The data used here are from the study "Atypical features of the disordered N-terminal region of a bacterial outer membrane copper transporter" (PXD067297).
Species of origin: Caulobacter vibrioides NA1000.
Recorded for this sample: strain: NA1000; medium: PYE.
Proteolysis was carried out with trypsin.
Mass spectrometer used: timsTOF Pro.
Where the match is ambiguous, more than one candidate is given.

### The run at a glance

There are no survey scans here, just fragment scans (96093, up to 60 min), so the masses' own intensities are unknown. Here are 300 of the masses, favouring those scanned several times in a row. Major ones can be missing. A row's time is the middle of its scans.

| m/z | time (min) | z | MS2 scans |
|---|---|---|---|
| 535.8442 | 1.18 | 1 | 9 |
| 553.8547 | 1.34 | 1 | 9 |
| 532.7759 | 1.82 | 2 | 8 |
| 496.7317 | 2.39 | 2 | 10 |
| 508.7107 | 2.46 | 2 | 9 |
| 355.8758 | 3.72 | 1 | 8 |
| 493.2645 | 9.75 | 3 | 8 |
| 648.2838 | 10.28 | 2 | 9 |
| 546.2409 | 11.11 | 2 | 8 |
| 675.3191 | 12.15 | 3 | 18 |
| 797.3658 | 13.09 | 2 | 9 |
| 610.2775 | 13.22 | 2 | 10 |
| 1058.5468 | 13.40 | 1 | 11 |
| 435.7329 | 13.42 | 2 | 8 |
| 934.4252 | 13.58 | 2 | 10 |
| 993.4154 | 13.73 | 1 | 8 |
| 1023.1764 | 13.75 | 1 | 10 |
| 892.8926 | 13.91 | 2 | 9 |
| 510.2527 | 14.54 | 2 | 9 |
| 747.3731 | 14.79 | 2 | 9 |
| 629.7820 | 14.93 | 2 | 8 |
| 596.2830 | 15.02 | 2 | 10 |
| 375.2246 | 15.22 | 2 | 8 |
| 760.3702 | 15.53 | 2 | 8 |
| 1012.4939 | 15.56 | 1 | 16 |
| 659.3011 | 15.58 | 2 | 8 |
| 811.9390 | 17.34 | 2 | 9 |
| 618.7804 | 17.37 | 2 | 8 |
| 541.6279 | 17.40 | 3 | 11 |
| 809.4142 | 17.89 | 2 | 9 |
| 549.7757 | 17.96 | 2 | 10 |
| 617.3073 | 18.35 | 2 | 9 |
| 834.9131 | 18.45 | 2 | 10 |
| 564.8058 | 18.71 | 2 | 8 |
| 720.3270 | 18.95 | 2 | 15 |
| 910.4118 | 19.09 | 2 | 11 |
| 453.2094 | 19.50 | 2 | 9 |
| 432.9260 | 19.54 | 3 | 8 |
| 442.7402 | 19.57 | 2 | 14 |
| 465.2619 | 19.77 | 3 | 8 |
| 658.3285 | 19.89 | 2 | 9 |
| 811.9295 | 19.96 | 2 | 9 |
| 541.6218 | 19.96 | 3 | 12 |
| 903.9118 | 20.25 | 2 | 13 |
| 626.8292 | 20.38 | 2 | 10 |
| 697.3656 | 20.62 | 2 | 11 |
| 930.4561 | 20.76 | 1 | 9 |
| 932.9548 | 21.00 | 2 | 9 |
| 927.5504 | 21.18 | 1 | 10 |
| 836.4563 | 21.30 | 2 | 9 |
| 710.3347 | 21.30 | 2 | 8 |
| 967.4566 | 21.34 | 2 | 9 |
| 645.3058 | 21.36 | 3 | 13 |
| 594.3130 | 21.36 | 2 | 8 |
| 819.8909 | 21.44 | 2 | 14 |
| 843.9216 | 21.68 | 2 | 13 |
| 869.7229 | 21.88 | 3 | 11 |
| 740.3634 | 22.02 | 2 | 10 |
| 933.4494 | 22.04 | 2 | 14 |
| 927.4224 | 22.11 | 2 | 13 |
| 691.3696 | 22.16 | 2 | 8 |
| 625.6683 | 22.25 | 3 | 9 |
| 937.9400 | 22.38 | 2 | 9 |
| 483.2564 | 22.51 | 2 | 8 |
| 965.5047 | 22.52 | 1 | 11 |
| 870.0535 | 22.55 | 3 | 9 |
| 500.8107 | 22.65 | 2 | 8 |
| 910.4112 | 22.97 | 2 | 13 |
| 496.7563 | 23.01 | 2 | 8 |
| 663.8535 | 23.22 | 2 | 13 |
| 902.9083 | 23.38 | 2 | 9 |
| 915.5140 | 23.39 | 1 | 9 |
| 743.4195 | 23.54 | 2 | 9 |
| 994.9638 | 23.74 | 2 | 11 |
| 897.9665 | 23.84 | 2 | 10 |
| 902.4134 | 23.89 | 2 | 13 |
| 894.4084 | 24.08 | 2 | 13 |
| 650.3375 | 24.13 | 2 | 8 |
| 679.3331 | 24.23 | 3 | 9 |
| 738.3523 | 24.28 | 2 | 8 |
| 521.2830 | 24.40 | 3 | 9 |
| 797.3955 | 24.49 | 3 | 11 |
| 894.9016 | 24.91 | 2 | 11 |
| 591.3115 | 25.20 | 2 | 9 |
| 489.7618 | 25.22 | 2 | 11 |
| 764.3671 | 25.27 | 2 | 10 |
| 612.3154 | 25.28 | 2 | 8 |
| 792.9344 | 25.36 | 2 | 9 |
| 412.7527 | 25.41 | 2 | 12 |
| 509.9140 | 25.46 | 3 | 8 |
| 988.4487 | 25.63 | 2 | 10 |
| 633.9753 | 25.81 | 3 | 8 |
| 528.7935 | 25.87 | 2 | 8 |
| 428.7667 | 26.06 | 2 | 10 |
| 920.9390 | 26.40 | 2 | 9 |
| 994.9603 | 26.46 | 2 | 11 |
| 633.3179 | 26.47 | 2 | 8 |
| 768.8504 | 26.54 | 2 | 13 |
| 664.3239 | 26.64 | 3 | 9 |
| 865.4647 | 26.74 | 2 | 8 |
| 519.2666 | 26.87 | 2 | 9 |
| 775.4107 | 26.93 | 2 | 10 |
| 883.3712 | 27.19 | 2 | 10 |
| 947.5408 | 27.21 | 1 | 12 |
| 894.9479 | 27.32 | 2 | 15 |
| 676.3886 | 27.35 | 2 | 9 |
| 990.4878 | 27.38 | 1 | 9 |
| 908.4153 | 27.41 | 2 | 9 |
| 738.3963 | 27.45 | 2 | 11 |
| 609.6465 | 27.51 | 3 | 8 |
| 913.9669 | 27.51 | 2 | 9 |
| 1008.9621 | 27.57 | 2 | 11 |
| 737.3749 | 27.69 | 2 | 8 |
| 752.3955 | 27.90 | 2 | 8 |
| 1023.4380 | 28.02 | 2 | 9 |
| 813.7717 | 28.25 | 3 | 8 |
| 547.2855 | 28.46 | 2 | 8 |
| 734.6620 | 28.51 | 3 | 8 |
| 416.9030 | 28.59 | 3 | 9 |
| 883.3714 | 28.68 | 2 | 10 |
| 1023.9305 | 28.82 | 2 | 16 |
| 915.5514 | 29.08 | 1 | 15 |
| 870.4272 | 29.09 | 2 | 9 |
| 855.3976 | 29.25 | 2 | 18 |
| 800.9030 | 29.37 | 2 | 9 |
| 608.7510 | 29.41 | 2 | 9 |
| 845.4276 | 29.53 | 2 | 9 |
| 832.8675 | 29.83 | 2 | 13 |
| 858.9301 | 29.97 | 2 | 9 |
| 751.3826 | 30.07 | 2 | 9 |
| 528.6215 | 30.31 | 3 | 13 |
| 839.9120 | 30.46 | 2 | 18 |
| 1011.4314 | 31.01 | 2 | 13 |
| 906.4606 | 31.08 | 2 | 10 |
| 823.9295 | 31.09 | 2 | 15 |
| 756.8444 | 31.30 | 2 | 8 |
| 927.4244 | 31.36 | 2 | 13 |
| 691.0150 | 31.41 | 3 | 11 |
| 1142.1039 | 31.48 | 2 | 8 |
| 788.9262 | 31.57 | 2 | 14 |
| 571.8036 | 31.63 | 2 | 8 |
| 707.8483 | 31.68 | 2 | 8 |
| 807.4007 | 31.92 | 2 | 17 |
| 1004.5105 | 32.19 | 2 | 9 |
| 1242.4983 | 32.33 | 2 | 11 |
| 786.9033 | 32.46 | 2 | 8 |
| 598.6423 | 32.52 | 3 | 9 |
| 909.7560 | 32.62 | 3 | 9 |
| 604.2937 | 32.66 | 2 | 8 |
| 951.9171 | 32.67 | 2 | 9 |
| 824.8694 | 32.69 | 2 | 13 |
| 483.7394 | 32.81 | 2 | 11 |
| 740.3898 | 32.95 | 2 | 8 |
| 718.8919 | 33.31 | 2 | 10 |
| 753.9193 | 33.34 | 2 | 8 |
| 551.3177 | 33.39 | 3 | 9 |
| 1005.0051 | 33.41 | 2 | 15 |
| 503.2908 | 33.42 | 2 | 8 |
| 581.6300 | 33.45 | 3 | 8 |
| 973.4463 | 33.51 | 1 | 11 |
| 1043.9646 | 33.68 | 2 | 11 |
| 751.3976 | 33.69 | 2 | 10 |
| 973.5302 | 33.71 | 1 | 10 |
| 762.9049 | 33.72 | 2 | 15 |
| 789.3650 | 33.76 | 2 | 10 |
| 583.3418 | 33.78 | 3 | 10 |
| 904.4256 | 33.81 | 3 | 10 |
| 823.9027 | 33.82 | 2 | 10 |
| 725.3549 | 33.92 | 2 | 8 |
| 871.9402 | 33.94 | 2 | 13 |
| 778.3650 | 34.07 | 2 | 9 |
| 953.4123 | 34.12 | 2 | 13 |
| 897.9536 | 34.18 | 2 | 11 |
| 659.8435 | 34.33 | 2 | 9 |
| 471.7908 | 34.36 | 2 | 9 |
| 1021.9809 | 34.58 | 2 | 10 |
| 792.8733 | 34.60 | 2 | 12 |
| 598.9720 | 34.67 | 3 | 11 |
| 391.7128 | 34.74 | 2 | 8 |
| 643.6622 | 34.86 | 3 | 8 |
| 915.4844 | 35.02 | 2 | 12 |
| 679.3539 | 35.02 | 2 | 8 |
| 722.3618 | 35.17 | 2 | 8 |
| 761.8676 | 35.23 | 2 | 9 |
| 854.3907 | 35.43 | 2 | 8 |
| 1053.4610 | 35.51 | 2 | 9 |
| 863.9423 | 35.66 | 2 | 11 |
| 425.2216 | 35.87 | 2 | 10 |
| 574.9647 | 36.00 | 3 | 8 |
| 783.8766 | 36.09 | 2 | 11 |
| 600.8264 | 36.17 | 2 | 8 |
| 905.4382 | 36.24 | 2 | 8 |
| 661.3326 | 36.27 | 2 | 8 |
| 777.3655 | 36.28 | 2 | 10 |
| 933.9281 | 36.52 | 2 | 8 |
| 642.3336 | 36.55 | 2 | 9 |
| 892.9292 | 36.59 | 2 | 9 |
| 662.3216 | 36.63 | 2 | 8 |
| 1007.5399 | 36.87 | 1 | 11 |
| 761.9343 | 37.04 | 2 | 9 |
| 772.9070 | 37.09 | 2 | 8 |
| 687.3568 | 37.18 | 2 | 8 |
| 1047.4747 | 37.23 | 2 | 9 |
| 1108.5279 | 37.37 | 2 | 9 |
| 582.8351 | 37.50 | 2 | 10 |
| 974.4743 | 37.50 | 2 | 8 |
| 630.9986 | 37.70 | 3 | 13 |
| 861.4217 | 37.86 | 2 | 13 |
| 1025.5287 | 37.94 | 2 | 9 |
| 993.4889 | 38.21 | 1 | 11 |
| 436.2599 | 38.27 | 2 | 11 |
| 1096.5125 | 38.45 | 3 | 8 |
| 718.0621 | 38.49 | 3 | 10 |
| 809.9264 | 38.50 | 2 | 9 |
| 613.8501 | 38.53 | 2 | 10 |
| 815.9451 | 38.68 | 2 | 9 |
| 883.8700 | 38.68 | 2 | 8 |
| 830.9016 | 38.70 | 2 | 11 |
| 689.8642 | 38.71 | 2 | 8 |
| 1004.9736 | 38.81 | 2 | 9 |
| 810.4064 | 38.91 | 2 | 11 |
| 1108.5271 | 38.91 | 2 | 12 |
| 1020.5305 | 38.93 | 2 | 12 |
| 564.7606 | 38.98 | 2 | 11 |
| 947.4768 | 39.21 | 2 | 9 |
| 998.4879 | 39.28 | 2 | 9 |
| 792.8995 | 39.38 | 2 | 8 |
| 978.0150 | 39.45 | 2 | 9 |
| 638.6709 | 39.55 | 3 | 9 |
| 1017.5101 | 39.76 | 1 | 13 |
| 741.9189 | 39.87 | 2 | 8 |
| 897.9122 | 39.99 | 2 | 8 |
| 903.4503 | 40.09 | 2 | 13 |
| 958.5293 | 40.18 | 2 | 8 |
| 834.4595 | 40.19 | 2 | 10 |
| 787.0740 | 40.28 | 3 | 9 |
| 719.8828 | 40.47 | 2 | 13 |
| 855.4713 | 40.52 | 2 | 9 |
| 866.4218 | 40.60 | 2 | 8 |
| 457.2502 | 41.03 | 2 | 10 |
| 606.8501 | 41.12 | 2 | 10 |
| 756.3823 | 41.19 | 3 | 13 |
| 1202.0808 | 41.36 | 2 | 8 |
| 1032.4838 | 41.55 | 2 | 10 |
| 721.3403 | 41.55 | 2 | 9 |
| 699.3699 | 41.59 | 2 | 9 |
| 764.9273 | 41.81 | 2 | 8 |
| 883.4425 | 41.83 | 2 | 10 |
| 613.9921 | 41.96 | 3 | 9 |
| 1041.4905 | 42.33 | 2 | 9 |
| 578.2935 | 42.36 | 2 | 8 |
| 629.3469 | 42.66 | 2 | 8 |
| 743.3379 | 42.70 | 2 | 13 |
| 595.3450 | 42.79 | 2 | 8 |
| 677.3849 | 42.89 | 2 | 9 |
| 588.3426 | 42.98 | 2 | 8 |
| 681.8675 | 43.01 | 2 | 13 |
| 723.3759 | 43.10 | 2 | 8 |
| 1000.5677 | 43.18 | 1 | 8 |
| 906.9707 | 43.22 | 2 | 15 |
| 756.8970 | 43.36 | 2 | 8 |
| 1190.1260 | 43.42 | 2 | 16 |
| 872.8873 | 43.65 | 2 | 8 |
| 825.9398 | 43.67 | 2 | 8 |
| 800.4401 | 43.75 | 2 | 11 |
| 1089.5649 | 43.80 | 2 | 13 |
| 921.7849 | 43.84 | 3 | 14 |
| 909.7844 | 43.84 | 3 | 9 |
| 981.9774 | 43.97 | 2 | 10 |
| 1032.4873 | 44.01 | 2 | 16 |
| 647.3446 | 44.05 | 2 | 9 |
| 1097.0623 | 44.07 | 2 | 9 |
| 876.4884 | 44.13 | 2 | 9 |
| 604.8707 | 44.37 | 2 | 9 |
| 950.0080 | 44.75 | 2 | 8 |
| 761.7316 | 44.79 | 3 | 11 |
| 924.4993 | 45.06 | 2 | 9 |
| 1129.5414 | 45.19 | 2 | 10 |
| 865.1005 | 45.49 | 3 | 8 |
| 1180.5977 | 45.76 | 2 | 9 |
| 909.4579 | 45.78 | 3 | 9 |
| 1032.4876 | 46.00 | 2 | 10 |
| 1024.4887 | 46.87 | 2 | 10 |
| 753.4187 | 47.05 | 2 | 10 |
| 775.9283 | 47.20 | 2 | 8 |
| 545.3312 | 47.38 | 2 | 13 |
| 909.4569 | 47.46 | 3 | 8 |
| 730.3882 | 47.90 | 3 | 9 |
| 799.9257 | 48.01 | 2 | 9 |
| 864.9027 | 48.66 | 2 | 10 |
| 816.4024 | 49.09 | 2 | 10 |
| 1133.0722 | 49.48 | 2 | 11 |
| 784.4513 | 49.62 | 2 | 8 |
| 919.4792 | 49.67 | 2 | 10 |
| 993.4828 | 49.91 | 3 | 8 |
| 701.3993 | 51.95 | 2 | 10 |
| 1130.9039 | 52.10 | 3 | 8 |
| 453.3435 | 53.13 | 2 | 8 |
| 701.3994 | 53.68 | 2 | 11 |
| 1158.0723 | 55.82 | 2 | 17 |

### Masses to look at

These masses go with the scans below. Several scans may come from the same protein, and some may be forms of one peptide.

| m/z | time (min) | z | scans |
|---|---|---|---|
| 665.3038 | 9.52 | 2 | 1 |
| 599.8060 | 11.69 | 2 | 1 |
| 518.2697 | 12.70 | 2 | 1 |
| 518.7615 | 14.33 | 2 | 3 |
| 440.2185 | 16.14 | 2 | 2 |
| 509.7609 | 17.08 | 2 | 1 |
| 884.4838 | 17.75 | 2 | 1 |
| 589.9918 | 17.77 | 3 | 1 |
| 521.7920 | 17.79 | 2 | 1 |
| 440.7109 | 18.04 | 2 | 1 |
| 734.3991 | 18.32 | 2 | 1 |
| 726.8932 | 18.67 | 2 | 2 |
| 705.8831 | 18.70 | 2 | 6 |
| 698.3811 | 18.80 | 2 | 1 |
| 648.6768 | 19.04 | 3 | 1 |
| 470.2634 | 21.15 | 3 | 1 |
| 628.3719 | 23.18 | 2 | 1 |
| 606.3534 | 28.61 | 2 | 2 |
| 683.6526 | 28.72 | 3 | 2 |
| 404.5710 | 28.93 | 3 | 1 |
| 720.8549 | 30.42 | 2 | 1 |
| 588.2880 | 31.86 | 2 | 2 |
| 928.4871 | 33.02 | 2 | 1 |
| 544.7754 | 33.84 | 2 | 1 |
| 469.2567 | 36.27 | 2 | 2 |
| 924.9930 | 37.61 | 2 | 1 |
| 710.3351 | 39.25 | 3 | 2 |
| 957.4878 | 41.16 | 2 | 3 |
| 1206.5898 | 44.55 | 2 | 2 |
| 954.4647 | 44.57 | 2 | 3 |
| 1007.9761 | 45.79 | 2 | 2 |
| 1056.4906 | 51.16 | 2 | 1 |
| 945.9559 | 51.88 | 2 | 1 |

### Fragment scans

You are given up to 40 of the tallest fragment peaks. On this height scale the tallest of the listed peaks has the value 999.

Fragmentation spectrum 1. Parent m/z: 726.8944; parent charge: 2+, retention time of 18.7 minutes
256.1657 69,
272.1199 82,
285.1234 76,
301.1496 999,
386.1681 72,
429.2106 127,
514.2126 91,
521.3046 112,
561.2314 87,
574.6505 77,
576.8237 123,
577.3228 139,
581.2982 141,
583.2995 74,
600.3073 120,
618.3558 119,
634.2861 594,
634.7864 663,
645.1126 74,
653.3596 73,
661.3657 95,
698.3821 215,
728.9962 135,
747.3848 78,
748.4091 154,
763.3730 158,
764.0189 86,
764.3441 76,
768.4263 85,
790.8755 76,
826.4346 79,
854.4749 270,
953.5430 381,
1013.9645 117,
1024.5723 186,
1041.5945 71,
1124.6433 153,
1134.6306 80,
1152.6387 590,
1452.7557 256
Labelled peaks:
b3 256.1657
y3 301.1496
y4 429.2106
b12 2+ 576.8237
b12 2+ 13C 577.3228
b7 698.3821
y9 826.4346
b9 854.4749
b10 953.5430
b11 1024.5723
a12 1124.6433
b12-H2O 1134.6306
b12 1152.6387
Suggested sequence: LAAEGK(cam)AGVVAQPAN - favoured

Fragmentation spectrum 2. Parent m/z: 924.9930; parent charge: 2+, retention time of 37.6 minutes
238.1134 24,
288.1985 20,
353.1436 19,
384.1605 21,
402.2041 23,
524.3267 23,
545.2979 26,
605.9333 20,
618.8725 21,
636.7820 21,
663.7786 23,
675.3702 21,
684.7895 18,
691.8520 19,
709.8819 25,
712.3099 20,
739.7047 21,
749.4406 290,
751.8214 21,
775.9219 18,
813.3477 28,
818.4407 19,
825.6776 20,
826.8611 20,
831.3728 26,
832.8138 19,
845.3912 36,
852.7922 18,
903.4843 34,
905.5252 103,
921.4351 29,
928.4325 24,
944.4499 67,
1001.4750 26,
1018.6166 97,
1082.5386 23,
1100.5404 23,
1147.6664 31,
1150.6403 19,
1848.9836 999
Labelled peaks:
y2 288.1985
y4 524.3267
y13 2+ 709.8819
y6 749.4406
b8-H2O 813.3477
b8 831.3728
y8 905.5252
b9 944.4499
b10 1001.4750
y9 1018.6166
b11-H2O 1082.5386
b11 1100.5404
y10 1147.6664
Suggested sequence: TISEAAEELGVPQHVLR - secure

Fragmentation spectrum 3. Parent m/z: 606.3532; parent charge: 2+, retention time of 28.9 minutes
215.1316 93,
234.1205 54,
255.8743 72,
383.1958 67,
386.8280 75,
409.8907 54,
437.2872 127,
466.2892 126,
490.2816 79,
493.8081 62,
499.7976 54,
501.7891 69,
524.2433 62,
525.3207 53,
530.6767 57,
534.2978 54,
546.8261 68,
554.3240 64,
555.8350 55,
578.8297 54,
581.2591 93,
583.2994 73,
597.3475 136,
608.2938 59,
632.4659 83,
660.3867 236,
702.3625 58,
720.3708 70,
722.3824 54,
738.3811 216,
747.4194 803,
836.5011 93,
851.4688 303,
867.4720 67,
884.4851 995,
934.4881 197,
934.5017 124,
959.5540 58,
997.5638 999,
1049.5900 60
Labelled peaks:
y9-H2O 2+ 490.2816
b5-H2O 534.2978
y10-H2O 2+ 546.8261
y10 2+ 555.8350
precursor-H2O 2+ 597.3475
y6 660.3867
b7-H2O 720.3708
b7 738.3811
y7 747.4194
b8 851.4688
y8-NH3 867.4720
y8 884.4851
b9-H2O 934.5017
y9 997.5638
Suggested sequence: TLLHSEGLTIK - secure

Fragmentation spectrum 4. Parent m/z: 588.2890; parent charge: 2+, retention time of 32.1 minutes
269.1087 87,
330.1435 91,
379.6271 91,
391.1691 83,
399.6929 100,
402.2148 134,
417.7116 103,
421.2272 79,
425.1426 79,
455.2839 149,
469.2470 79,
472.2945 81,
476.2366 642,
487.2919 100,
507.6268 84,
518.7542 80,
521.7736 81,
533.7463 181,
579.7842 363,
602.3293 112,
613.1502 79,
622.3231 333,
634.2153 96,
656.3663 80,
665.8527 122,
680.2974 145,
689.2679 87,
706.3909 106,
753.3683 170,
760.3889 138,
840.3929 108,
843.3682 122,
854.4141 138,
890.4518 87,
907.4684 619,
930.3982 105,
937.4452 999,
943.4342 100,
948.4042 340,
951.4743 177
Labelled peaks:
y2 269.1087
b4 472.2945
precursor-NH3 2+ 579.7842
b5-NH3 602.3293
b6 706.3909
b8-NH3 890.4518
b8 907.4684
y8-H2O 930.3982
y8 948.4042
Suggested sequence: VKPFFSSNYS - favoured

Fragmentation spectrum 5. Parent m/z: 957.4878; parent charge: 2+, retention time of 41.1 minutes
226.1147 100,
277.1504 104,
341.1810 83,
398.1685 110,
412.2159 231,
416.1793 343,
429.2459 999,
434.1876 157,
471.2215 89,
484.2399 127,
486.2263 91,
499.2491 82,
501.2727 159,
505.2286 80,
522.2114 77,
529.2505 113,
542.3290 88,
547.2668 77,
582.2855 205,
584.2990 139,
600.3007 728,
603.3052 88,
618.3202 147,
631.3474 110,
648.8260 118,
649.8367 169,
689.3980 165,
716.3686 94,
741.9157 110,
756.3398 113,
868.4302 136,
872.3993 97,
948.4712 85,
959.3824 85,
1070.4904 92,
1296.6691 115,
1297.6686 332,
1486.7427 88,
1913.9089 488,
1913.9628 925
Labelled peaks:
y4-NH3 412.2159
b5-H2O 416.1793
y4 429.2459
b5 434.1876
y5 542.3290
b6 547.2668
y10 2+ 600.3007
b7 618.3202
y11 2+ 648.8260
y6 689.3980
precursor-H2O 2+ 948.4712
y11 1296.6691
precursor 1913.9628
Suggested sequence: STSGTLAPM(ox)TYVFIPANK - probable

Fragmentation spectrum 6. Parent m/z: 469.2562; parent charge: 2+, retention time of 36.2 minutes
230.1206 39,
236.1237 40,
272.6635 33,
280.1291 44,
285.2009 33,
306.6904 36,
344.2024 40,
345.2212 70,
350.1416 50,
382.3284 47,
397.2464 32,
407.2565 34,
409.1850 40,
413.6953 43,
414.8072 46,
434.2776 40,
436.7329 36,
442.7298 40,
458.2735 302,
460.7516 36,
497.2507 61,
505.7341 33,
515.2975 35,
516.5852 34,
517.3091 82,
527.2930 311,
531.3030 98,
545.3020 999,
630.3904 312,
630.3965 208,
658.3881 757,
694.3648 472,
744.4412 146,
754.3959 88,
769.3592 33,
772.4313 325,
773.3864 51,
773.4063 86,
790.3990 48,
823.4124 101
Labelled peaks:
y2 280.1291
b4 458.2735
precursor-NH3 2+ 460.7516
a5 517.3091
b5-H2O 527.2930
b5 545.3020
a6 630.3904
b6 658.3881
a7 744.4412
b7 772.4313
Suggested sequence: RSTISINF - secure

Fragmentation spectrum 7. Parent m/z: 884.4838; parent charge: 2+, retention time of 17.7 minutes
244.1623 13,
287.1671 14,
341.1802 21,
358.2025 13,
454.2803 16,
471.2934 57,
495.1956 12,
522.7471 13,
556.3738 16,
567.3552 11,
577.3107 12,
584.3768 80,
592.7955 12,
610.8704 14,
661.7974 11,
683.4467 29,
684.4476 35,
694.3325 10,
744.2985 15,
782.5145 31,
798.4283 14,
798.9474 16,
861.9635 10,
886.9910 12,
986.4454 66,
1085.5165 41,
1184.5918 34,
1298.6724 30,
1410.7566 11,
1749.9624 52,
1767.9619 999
Labelled peaks:
y2 244.1623
b3-NH3 341.1802
b3 358.2025
b4 471.2934
b5-NH3 567.3552
b5 584.3768
y12 2+ 592.7955
b6 683.4467
b7 782.5145
y15 2+ 798.4283
y10 986.4454
y11 1085.5165
y12 1184.5918
y14 1410.7566
precursor 1767.9619
Suggested sequence: ATK(cam)IIVVGHTDTSGSPK - outside chance

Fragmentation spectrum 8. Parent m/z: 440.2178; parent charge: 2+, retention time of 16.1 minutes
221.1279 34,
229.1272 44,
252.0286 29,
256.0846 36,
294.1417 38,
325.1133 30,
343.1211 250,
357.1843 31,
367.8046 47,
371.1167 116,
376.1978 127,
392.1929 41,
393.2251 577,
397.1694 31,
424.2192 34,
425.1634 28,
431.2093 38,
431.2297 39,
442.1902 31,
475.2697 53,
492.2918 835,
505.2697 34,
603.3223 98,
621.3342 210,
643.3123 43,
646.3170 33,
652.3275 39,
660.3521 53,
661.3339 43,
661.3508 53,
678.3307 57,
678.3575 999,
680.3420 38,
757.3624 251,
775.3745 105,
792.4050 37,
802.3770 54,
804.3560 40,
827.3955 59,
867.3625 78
Labelled peaks:
y2-NH3 229.1272
b4-NH3 371.1167
y3-NH3 376.1978
y3 393.2251
precursor-H2O 2+ 431.2093
y4-NH3 475.2697
y4 492.2918
y5-H2O 603.3223
y5 621.3342
y6-H2O 660.3521
y6-NH3 661.3339
y6 678.3575
y7-NH3 775.3745
y7 792.4050
Suggested sequence: SNGEVFAR - secure

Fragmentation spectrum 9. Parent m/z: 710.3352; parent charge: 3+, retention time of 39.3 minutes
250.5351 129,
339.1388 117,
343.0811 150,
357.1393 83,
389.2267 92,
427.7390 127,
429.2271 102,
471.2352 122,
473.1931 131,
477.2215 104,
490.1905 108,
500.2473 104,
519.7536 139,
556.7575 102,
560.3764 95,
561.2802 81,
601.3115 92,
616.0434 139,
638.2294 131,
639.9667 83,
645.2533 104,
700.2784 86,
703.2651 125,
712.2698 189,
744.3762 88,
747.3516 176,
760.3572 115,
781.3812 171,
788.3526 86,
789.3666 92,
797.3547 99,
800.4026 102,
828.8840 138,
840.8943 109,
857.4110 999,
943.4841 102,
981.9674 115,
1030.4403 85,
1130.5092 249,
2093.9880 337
Labelled peaks:
y10-H2O 2+ 556.7575
y6 760.3572
y14-H2O 2+ 788.3526
y14 2+ 797.3547
b6 800.4026
y7 857.4110
y10 1130.5092
Suggested sequence: QFFLTYAQGDTPEAEQQR - probable

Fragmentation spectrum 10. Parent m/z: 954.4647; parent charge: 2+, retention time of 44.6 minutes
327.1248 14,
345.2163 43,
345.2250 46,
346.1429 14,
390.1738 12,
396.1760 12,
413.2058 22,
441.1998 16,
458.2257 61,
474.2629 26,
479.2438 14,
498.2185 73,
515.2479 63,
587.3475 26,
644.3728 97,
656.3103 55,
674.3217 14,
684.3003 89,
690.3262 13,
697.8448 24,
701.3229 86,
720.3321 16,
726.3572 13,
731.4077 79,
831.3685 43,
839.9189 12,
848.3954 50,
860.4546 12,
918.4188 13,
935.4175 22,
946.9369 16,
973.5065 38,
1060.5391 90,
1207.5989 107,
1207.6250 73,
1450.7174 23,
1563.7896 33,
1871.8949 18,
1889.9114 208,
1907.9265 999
Labelled peaks:
b3-H2O 327.1248
y3 345.2250
b4-NH3 441.1998
b4 458.2257
y4 474.2629
b5-NH3 498.2185
b5 515.2479
y5 587.3475
y6 644.3728
b6-NH3 684.3003
b6 701.3229
y7 731.4077
b7-NH3 831.3685
y15 2+ 839.9189
b7 848.3954
b8 935.4175
y9 973.5065
y10 1060.5391
y11 1207.5989
y13 1450.7174
y14 1563.7896
precursor 1907.9265
Suggested sequence: QTDLGWFSNQSGLEAVR - secure

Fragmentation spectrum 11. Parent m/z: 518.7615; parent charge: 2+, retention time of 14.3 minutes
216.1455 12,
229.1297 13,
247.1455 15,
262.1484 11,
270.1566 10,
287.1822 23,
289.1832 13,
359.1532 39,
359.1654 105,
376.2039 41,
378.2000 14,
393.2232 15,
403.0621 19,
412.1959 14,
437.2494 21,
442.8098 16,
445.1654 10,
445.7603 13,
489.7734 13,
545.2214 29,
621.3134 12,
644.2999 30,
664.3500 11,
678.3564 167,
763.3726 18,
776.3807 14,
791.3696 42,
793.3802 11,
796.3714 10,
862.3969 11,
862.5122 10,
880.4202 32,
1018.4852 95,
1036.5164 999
Labelled peaks:
a2 216.1455
y2-NH3 229.1297
b3 359.1654
y3-NH3 376.2039
y3 393.2232
b5 545.2214
b6 644.2999
y6 678.3564
a7 763.3726
b7 791.3696
y7 793.3802
b8 862.3969
y8 880.4202
precursor 1036.5164
Suggested sequence: RSN(deam)GEVFAR - secure

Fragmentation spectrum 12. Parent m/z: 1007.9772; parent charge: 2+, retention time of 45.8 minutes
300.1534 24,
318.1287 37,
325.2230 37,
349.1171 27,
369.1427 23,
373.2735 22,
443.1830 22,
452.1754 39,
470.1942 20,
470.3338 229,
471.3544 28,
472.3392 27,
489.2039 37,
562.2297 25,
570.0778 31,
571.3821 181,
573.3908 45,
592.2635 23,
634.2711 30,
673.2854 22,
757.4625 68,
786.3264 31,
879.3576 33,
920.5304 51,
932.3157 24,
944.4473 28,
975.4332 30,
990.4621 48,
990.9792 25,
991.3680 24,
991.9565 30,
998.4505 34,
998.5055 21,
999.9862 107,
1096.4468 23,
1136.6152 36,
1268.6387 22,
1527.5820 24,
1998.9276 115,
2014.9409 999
Labelled peaks:
b3 318.1287
y3 373.2735
y4 470.3338
y5 571.3821
b6 634.2711
y6 757.4625
b8 879.3576
y7 920.5304
b9-NH3 991.3680
y9 1136.6152
b13-H2O 1527.5820
precursor 2014.9409
Suggested sequence: STESTQNMESYWTPILK - secure

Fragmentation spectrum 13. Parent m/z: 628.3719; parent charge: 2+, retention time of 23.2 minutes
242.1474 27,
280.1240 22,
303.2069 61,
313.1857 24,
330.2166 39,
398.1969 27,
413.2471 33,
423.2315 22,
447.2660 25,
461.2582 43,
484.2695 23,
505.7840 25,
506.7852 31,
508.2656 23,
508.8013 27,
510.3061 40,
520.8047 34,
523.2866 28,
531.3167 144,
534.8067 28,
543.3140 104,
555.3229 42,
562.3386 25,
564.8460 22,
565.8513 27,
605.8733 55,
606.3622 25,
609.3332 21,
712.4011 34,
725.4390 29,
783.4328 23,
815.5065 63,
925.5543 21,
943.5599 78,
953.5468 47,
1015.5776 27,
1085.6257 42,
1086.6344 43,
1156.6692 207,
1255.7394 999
Labelled peaks:
b3 242.1474
y3 303.2069
b4 313.1857
b5-H2O 423.2315
b10 2+ 505.7840
y5 531.3167
y10-NH3 2+ 534.8067
y10 2+ 543.3140
b11 2+ 555.3229
b6-NH3 609.3332
b7 725.4390
y7 815.5065
y8-H2O 925.5543
y8 943.5599
b9 953.5468
y10 1085.6257
y10 13C 1086.6344
y11 1156.6692
precursor 1255.7394
Suggested sequence: VAAAQK(cam)VLDGVK - favoured

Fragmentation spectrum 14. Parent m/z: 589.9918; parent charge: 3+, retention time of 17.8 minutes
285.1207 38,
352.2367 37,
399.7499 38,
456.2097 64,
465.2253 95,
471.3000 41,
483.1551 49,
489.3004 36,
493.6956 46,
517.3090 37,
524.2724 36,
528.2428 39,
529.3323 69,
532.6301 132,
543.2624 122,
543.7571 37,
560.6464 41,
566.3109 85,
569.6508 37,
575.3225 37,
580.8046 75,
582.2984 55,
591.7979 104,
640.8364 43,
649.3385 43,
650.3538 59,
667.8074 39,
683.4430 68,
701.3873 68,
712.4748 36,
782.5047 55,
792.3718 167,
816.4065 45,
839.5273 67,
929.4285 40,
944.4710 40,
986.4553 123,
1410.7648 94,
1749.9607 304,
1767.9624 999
Labelled peaks:
y9-H2O 2+ 456.2097
y9 2+ 465.2253
b4 471.3000
y15 3+ 532.6301
y11 2+ 543.2624
y16 3+ 566.3109
y13-NH3 2+ 640.8364
y13 2+ 649.3385
b6 683.4430
b7 782.5047
y8 792.3718
b8 839.5273
y9 929.4285
y10 986.4553
y14 1410.7648
precursor 1767.9624
Suggested sequence: ATK(cam)IIVVGHTDTSGSPK - outside chance

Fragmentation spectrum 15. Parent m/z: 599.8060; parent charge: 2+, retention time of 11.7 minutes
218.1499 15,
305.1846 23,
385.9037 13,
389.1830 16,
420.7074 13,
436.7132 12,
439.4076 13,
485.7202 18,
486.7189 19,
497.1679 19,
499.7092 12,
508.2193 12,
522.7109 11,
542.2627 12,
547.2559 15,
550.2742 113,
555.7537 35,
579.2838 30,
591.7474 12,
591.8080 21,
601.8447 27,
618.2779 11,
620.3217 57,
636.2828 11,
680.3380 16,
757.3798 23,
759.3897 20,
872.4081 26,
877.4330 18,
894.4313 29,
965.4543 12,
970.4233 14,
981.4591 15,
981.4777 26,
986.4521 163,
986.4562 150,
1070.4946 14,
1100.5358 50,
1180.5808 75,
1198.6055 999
Labelled peaks:
y2 218.1499
y3 305.1846
b7-H2O 2+ 389.1830
y8 2+ 436.7132
y10 2+ 550.2742
b5 579.2838
y6 620.3217
y7 757.3798
y8 872.4081
b8 894.4313
b9 981.4591
y9 986.4521
precursor 1198.6055
Suggested sequence: VLNDHESVSAK - secure

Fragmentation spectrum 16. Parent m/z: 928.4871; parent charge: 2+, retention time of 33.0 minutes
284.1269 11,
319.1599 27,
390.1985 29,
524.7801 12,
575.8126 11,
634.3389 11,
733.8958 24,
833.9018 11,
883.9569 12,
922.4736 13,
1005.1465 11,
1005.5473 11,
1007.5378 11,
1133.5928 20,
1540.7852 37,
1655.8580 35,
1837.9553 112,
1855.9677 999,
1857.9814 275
Labelled peaks:
y3 319.1599
y4 390.1985
b14 2+ 733.8958
b9 922.4736
y10 1005.5473
y11 1133.5928
y16 1655.8580
precursor 1855.9677
Suggested sequence: TVISANHQANLFAVAN(deam)GK - favoured

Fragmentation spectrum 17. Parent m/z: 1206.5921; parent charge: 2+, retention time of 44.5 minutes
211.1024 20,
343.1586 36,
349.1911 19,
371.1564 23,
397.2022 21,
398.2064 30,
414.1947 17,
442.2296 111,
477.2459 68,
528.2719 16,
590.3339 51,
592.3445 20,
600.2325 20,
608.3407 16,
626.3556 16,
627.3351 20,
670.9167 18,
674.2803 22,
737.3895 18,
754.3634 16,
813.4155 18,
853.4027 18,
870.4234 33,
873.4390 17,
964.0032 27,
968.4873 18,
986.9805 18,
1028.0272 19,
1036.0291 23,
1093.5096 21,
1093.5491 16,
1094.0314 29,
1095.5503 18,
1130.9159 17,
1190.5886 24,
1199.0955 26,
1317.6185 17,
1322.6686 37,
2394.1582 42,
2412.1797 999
Labelled peaks:
b3 343.1586
y3 349.1911
b4 442.2296
y4 477.2459
y5 590.3339
b6-H2O 608.3407
b6 626.3556
b7-H2O 737.3895
b8-NH3 853.4027
b8 870.4234
y9 1095.5503
b12 1317.6185
y11 1322.6686
precursor 2412.1797
Suggested sequence: VQDVLAEDGYVQQDYVIQMAK - probable

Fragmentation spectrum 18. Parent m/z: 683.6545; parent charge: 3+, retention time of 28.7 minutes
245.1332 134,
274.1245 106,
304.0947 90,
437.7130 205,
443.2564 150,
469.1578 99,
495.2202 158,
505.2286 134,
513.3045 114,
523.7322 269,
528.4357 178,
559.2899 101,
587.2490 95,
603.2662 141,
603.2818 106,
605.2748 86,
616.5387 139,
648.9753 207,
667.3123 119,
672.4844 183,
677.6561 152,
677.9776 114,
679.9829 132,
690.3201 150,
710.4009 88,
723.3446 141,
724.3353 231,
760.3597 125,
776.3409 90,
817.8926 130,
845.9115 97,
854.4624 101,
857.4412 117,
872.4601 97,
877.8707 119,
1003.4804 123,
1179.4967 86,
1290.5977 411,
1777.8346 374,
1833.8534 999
Labelled peaks:
internal-MGD 304.0947
y8 2+ 437.7130
y9 2+ 495.2202
y10 2+ 523.7322
b7 603.2662
precursor-H2O 3+ 677.6561
precursor-NH3 3+ 677.9776
y6 690.3201
b10 872.4601
b11 1003.4804
y12 1290.5977
y19 1833.8534
Suggested sequence: SQGSGSVGVLMGDPSGGYHTR - probable

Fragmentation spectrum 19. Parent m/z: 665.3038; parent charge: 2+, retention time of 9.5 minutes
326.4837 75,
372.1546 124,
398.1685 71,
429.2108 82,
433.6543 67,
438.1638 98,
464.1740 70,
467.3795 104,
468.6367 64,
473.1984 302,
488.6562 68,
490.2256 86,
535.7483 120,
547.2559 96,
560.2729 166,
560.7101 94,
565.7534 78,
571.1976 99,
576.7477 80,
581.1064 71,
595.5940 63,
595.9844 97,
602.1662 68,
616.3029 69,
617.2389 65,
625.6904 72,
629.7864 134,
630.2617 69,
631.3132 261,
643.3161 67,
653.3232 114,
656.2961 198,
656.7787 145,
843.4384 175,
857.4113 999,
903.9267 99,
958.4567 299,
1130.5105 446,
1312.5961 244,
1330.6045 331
Labelled peaks:
b4 372.1546
y7 2+ 429.2108
b5 473.1984
y4 560.2729
y10 2+ 565.7534
y11 2+ 629.7864
y5 631.3132
precursor-H2O 2+ 656.2961
y7 857.4113
y8 958.4567
y10 1130.5105
Suggested sequence: AQGDTPEAEQQR - secure

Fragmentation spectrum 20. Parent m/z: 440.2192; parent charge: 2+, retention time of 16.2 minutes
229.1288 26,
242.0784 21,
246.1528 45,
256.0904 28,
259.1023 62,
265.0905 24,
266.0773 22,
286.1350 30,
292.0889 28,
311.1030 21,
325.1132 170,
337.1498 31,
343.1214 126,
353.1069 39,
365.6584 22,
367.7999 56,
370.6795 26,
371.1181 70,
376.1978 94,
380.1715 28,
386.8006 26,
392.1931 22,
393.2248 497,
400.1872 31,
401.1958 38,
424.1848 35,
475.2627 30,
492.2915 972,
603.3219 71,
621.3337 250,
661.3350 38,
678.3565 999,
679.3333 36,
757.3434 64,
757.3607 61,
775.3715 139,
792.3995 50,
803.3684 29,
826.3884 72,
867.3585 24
Same precursor as scan 8 and at about the same time. The peaks in common include scan 8's y3, y4, y5, y6 and y7.
Labelled peaks:
y2-NH3 229.1288
b3-NH3 242.0784
y2 246.1528
b3 259.1023
b4-NH3 371.1181
y3-NH3 376.1978
y3 393.2248
y4-NH3 475.2627
y4 492.2915
y5-H2O 603.3219
y5 621.3337
y6-NH3 661.3350
y6 678.3565
y7-NH3 775.3715
y7 792.3995
Suggested sequence: SNGEVFAR - secure

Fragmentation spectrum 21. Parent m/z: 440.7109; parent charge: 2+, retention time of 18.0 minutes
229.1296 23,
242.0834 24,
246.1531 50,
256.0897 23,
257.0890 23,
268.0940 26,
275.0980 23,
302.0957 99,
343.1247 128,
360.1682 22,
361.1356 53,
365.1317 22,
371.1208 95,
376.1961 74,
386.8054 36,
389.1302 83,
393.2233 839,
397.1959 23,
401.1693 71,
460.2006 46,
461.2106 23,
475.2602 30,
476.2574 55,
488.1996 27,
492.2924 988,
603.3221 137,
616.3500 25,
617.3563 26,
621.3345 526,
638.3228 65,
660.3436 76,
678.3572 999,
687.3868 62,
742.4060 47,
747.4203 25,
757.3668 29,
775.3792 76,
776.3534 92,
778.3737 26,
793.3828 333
Relative to scan 20, this peptide measures about 0.98 Da heavier. Recurring here: scan 20's y2, y3, y4, y5 and y6. Shifted by that mass: scan 20's y7 to 793.3828.
Labelled peaks:
y2-NH3 229.1296
y2 246.1531
internal-N(deam)GE 302.0957
a4 361.1356
b4-H2O 371.1208
y3-NH3 376.1961
b4 389.1302
y3 393.2233
y7 2+ 397.1959
internal-N(deam)GEV 401.1693
a5 460.2006
b5 488.1996
y4 492.2924
y5-H2O 603.3221
y5 621.3345
y6-H2O 660.3436
y6 678.3572
y7-H2O 775.3792
y7-NH3 776.3534
y7 793.3828
Suggested sequence: SN(deam)GEVFAR - secure

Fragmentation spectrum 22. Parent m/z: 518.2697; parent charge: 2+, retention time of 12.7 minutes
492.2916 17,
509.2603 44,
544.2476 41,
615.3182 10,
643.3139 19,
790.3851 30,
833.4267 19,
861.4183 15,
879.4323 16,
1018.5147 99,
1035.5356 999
Against scan 11, the neutral mass is about 0.98 Da lighter. Moved by the same mass: that scan's b5 to 544.2476, b6 to 643.3139, b7 to 790.3851, b8 to 861.4183, y8 to 879.4323.
Labelled peaks:
y4 492.2916
precursor-H2O 2+ 509.2603
b5 544.2476
a6 615.3182
b6 643.3139
b7 790.3851
a8 833.4267
b8 861.4183
y8 879.4323
precursor 1035.5356
Suggested sequence: RSNGEVFAR - probable

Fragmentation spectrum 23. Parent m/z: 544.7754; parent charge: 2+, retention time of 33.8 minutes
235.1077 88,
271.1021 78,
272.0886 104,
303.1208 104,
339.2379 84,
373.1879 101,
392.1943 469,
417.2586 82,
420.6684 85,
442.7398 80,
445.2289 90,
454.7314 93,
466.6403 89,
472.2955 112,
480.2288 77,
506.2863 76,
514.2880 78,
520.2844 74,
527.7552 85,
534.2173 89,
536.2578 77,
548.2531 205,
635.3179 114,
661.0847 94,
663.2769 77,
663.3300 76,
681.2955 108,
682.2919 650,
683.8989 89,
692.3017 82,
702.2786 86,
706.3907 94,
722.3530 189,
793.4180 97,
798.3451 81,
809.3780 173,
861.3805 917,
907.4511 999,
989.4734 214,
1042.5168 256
Labelled peaks:
internal-PFF 392.1943
b8-H2O 2+ 445.2289
b4 472.2955
precursor-NH3 2+ 536.2578
b6 706.3907
b7 793.4180
y7 861.3805
b8 907.4511
y8 989.4734
Suggested sequence: VKPFFSSNY - secure

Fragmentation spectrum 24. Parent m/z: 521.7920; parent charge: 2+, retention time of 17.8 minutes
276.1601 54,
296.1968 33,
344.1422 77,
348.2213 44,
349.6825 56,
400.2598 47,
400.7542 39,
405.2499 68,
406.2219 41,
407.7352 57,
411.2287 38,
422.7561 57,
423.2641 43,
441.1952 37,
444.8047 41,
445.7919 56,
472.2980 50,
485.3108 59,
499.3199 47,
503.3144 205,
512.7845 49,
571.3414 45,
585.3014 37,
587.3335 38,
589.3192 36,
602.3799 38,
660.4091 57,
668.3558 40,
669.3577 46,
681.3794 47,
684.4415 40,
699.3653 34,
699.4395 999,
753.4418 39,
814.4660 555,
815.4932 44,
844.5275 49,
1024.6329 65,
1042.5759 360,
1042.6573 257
Labelled peaks:
y2 276.1601
internal-PVV 296.1968
b3 344.1422
y7 2+ 407.7352
b4 441.1952
y4-H2O 485.3108
y4 503.3144
precursor-H2O 2+ 512.7845
y5 602.3799
y6 699.4395
y7 814.4660
precursor 1042.5759
Suggested sequence: DIDPVVKEK - secure

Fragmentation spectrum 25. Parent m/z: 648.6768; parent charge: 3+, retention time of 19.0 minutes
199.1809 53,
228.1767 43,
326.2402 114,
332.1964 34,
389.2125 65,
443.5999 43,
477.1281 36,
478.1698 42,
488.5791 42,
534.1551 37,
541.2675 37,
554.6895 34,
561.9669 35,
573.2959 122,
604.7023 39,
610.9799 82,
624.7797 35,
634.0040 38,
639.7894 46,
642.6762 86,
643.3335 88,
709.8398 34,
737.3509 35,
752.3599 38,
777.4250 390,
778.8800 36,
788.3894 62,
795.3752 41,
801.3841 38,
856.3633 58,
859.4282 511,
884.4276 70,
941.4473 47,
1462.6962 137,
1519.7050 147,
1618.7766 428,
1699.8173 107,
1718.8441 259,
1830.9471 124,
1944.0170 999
Labelled peaks:
a2 199.1809
b3 326.2402
y3 332.1964
y6 2+ 389.2125
y17 3+ 610.9799
precursor-H2O 3+ 642.6762
y6 777.4250
y15-NH3 2+ 801.3841
y16 2+ 859.4282
y13 1462.6962
y14 1519.7050
y15 1618.7766
y16-H2O 1699.8173
y17 1830.9471
precursor 1944.0170
Suggested sequence: IIVVGHTDTSGSPK(cam)YNAK - outside chance

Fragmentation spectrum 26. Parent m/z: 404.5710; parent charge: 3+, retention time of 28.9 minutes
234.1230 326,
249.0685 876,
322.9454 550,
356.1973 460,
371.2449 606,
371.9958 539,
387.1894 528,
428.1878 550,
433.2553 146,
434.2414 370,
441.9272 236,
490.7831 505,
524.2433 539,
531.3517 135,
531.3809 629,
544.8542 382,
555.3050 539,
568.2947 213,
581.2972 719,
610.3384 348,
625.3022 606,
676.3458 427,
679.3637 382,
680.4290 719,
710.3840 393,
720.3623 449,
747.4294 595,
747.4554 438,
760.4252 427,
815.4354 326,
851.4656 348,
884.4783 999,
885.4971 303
The same neutral mass as scan 3, in a different charge state and at about the same time. Recurring here: scan 3's b8, y7 and y8.
Labelled peaks:
y9-NH3 2+ 490.7831
y5 531.3517
b7-H2O 720.3623
y7 747.4294
b8 851.4656
y8 884.4783
Suggested sequence: TLLHSEGLTIK - probable

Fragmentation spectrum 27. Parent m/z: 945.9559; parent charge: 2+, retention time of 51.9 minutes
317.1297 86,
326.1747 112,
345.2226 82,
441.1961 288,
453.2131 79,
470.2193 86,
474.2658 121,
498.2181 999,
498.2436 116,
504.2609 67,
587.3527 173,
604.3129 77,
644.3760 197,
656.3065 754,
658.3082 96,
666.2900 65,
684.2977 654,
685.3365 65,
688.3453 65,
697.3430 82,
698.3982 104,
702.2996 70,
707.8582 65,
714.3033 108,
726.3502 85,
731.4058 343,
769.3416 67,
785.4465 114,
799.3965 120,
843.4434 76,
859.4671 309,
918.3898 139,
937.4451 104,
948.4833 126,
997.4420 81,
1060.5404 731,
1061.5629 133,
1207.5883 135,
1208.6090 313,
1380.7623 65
Relative to scan 10, the neutral mass is about 17.02 Da lighter. The peaks in common include that scan's y3, y4, y5, y6, y7, y10 and y11. Moved by the same mass: scan 10's b5 to 498.2181, b6 to 684.2977, b8 to 918.3898.
Labelled peaks:
y3 345.2226
b4 441.1961
y4 474.2658
b5 498.2181
internal-LGWF 504.2609
y5 587.3527
y11 2+ 604.3129
y6 644.3760
a6 656.3065
b6-H2O 666.2900
b6 684.2977
y12-H2O 2+ 688.3453
y12 2+ 697.3430
y7 731.4058
y8 859.4671
b8 918.3898
precursor-NH3 2+ 937.4451
y10 1060.5404
y11 1207.5883
Suggested sequence: (pyro)-QTDLGWFSNQSGLEAVR - secure

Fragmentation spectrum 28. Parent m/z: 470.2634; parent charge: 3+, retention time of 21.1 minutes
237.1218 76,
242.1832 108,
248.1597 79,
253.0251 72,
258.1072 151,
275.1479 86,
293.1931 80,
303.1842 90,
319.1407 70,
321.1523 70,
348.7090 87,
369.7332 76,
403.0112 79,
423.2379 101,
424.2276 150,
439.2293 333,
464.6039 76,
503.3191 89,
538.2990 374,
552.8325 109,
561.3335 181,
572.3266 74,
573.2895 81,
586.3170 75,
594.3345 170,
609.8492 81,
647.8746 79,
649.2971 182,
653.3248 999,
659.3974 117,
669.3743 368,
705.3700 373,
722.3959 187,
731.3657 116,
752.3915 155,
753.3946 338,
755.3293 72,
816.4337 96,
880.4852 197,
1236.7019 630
Labelled peaks:
y2-NH3 321.1523
b7-H2O 2+ 369.7332
y3 439.2293
y4 538.2990
y9 2+ 561.3335
y10-H2O 2+ 609.8492
y5 653.3248
y11 2+ 669.3743
y6 752.3915
y7 880.4852
y10 1236.7019
Suggested sequence: ATDKLKVDVTYR - secure

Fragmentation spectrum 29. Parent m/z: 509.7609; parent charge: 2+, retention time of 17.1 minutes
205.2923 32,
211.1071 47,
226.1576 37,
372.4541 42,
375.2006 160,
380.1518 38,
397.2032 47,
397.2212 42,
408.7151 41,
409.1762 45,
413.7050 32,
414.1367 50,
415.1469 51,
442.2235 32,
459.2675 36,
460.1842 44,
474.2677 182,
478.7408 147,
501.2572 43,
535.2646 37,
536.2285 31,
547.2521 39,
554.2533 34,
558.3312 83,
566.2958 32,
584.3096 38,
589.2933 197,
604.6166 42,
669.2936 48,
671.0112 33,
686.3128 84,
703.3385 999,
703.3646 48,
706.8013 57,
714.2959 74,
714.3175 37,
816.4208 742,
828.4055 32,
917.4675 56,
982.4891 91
Labelled peaks:
y3 375.2006
y7 2+ 408.7151
y4 474.2677
y5 589.2933
y6-NH3 686.3128
y6 703.3385
y7 816.4208
y8 917.4675
Suggested sequence: TTINDVAER - secure

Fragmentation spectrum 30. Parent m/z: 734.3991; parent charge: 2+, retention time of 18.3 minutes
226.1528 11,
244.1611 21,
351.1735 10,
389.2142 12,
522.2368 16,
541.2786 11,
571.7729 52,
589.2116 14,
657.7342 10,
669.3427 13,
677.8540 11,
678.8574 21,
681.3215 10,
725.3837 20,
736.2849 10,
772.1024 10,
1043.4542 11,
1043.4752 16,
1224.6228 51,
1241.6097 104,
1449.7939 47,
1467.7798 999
Labelled peaks:
y2-H2O 226.1528
y2 244.1611
y10 2+ 522.2368
y11 2+ 571.7729
y13-NH3 2+ 669.3427
y13 2+ 677.8540
precursor-H2O 2+ 725.3837
y10 1043.4752
b12 1224.6228
y12 1241.6097
precursor 1467.7798
Suggested sequence: IIVVGH(cam)TDTSGSPK - outside chance

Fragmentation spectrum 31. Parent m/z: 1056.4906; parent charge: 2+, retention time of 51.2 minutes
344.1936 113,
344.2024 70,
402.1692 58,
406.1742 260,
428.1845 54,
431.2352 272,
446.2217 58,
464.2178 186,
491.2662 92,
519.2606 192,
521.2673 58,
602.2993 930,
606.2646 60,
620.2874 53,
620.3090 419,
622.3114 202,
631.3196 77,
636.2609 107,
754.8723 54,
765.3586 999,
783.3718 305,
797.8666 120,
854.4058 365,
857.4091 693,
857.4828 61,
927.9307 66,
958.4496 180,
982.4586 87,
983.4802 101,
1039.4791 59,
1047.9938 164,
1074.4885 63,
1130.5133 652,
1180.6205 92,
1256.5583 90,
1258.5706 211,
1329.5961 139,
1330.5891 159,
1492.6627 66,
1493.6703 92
Against scan 9, the neutral mass is about 17.02 Da lighter. Shared peaks include that scan's y7 and y10. Moved by the same mass: that scan's b6 to 783.3718.
Labelled peaks:
b3 406.1742
y3 431.2352
a4 491.2662
b4 519.2606
b5-H2O 602.2993
b5 620.3090
y5 631.3196
b6-H2O 765.3586
b6 783.3718
b7 854.4058
y7 857.4091
y8 958.4496
b8 982.4586
b9 1039.4791
y10 1130.5133
y11 1258.5706
y12 1329.5961
y12 13C 1330.5891
y13 1492.6627
y13 13C 1493.6703
Suggested sequence: (pyro)-QFFLTYAQGDTPEAEQQR - secure

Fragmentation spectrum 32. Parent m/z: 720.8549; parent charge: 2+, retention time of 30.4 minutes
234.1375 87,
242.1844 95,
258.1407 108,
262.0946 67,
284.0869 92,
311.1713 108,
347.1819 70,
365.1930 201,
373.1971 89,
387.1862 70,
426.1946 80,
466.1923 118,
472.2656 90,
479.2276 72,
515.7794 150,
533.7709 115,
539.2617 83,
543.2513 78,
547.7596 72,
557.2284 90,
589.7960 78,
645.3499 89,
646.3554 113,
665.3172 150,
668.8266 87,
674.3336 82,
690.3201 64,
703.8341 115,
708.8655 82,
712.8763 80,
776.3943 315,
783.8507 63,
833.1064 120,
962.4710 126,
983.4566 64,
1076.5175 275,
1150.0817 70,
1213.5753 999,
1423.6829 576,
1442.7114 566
Labelled peaks:
y2-H2O 258.1407
b3-H2O 347.1819
b3 365.1930
b4 479.2276
b10 2+ 547.7596
y7 645.3499
b5 665.3172
y8 776.3943
y9 962.4710
y10 1076.5175
y11 1213.5753
Suggested sequence: NLHNWMAGGIAEK - secure

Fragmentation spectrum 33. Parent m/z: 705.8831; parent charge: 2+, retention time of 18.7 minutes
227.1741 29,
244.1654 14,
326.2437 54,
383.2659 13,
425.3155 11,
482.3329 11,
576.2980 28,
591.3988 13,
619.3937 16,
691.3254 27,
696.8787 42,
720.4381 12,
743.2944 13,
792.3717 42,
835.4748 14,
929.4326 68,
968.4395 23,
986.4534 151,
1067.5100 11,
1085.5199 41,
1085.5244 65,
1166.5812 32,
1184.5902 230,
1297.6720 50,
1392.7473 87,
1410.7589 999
Labelled peaks:
b2 227.1741
y2 244.1654
b3 326.2437
b4 425.3155
b5 482.3329
y6 576.2980
a6 591.3988
b6 619.3937
y7 691.3254
precursor-H2O 2+ 696.8787
b7 720.4381
y8 792.3717
b8 835.4748
y9 929.4326
y10-H2O 968.4395
y10 986.4534
y11-H2O 1067.5100
y11 1085.5244
y12-H2O 1166.5812
y12 1184.5902
y13 1297.6720
precursor 1410.7589
Suggested sequence: IIVVGHTDTSGSPK - secure

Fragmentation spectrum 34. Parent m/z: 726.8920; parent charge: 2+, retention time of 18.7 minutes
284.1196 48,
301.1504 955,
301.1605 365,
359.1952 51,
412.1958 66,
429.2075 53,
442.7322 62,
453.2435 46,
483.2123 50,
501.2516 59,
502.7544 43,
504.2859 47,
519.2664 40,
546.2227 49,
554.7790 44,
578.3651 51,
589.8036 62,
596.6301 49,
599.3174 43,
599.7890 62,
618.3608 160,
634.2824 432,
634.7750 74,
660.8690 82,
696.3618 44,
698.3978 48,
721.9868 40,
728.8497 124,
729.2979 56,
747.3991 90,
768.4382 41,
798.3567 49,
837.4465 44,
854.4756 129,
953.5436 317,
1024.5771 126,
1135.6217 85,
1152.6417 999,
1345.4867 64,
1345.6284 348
Labelled peaks:
y3 301.1504
y4 429.2075
b11-NH3 2+ 504.2859
y6 599.3174
b14 2+ 660.8690
b9-NH3 837.4465
b9 854.4756
b10 953.5436
b11 1024.5771
b12-NH3 1135.6217
b12 1152.6417
Suggested sequence: LAAEGK(cam)AGVVAQPAN - outside chance

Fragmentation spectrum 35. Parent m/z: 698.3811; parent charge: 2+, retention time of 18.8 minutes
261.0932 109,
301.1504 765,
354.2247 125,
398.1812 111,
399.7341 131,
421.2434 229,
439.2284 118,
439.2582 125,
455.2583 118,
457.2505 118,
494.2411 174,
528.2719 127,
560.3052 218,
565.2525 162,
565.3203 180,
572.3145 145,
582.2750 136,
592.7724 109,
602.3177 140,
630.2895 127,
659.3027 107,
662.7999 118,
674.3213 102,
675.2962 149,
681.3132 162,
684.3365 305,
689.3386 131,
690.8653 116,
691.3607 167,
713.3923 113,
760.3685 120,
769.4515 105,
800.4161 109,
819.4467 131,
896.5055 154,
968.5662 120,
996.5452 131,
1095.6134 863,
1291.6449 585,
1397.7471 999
Labelled peaks:
y3 301.1504
b10 896.5055
b12 1095.6134
Suggested sequence: LAAEGKAGVVAQPAN - uncertain

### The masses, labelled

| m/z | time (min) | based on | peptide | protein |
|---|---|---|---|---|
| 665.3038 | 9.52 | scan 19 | AQGDTPEAEQQR | Phosphonates-binding protein (A0A0H3C4D8) |
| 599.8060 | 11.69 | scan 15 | VLNDHESVSAK | LacI-family transcriptional regulator (A0A0H3C5A4) |
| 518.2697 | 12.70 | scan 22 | RSNGEVFAR | Phosphonates-binding protein (A0A0H3C4D8) |
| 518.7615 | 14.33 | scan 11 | RSN(deam)GEVFAR | Phosphonates-binding protein (A0A0H3C4D8) |
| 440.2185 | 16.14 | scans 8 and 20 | SNGEVFAR | Phosphonates-binding protein (A0A0H3C4D8) |
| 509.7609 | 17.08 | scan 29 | TTINDVAER | LacI-family transcriptional regulator (A0A0H3C5A4) |
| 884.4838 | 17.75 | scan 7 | ATK(cam)IIVVGHTDTSGSPK (only a guess) | Outer membrane protein (A0A0H3CCM9), if the peptide is right |
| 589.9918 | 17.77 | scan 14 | ATK(cam)IIVVGHTDTSGSPK (only a guess) | Outer membrane protein (A0A0H3CCM9), if the peptide is right |
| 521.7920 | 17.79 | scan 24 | DIDPVVKEK | Phosphonates-binding protein (A0A0H3C4D8) |
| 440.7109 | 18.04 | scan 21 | SN(deam)GEVFAR | Phosphonates-binding protein (A0A0H3C4D8) |
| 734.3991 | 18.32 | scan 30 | IIVVGH(cam)TDTSGSPK (only a guess) | Outer membrane protein (A0A0H3CCM9), if the peptide is right |
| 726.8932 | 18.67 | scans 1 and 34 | LAAEGK(cam)AGVVAQPAN (uncertain) | Phosphonates-binding protein (A0A0H3C4D8), if the peptide is right |
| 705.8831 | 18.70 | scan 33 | IIVVGHTDTSGSPK | Outer membrane protein (A0A0H3CCM9) |
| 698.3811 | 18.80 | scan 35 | LAAEGKAGVVAQPAN (uncertain) | Phosphonates-binding protein (A0A0H3C4D8), if the peptide is right |
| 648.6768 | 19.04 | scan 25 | IIVVGHTDTSGSPK(cam)YNAK (only a guess) | Outer membrane protein (A0A0H3CCM9), if the peptide is right |
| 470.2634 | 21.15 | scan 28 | ATDKLKVDVTYR | Outer membrane protein (A0A0H3CCM9) |
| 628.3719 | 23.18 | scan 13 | VAAAQK(cam)VLDGVK (uncertain) | Phosphonates-binding protein (A0A0H3C4D8), if the peptide is right |
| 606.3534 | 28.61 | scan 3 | TLLHSEGLTIK | MerR-family transcriptional regulator (A0A0H3C832) |
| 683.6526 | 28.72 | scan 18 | SQGSGSVGVLMGDPSGGYHTR | LacI-family transcriptional regulator (A0A0H3C5A4) |
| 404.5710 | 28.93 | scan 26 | TLLHSEGLTIK | MerR-family transcriptional regulator (A0A0H3C832) |
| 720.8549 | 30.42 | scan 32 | NLHNWMAGGIAEK | Methyltransferase (A0A0H3C9K3) |
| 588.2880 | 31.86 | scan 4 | VKPFFSSNYS (uncertain) | Phosphonates-binding protein (A0A0H3C4D8), if the peptide is right |
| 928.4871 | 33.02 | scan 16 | TVISANHQANLFAVAN(deam)GK (uncertain) | Phosphonates-binding protein (A0A0H3C4D8), if the peptide is right |
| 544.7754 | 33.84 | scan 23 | VKPFFSSNY | Phosphonates-binding protein (A0A0H3C4D8) |
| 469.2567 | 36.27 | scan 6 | RSTISINF | Outer membrane protein (A0A0H3CCM9) |
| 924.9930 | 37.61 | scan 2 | TISEAAEELGVPQHVLR | MerR-family transcriptional regulator (A0A0H3C832) |
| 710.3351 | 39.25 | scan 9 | QFFLTYAQGDTPEAEQQR | Phosphonates-binding protein (A0A0H3C4D8) |
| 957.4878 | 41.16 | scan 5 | STSGTLAPM(ox)TYVFIPANK | Phosphonates-binding protein (A0A0H3C4D8) |
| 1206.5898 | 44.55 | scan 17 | VQDVLAEDGYVQQDYVIQMAK | Methyltransferase (A0A0H3C9K3) |
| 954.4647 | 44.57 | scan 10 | QTDLGWFSNQSGLEAVR | Phosphonates-binding protein (A0A0H3C4D8) |
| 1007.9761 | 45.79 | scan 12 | STESTQNMESYWTPILK | Phosphonates-binding protein (A0A0H3C4D8) |
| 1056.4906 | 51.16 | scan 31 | (pyro)-QFFLTYAQGDTPEAEQQR | Phosphonates-binding protein (A0A0H3C4D8) |
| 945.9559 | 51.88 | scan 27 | (pyro)-QTDLGWFSNQSGLEAVR | Phosphonates-binding protein (A0A0H3C4D8) |

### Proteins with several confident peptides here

- Scans 2, 3 and 26: 2 peptides of MerR-family transcriptional regulator (CCNA_01434, A0A0H3C832). These scans cover residues 10-26 and 60-70 of its 141 residues.
- Scans 5, 8, 9, 10, 11, 12, 19, 20, 21, 22, 23, 24, 27 and 31: 9 peptides of Phosphonates-binding protein (CCNA_00367, A0A0H3C4D8). These scans cover residues 41-57, 67-75, 86-111, 155-172, 241-249 and 252-269 of its 341 residues. Scans 1, 4, 13, 16, 34 and 35 may belong here too.
- Scans 6, 28 and 33: 3 peptides of Outer membrane protein (CCNA_03609, A0A0H3CCM9). These scans cover residues 205-216, 329-342 and 394-401 of its 401 residues. Scans 7, 14, 25 and 30 may belong here too.
- Scans 15, 18 and 29: 3 peptides of LacI-family transcriptional regulator (CCNA_01020, A0A0H3C5A4). These scans cover residues 2-10, 21-31 and 56-76 of its 347 residues.
- Scans 17 and 32: 2 peptides of Methyltransferase (CCNA_02339, A0A0H3C9K3). These scans cover residues 171-183 and 210-230 of its 298 residues.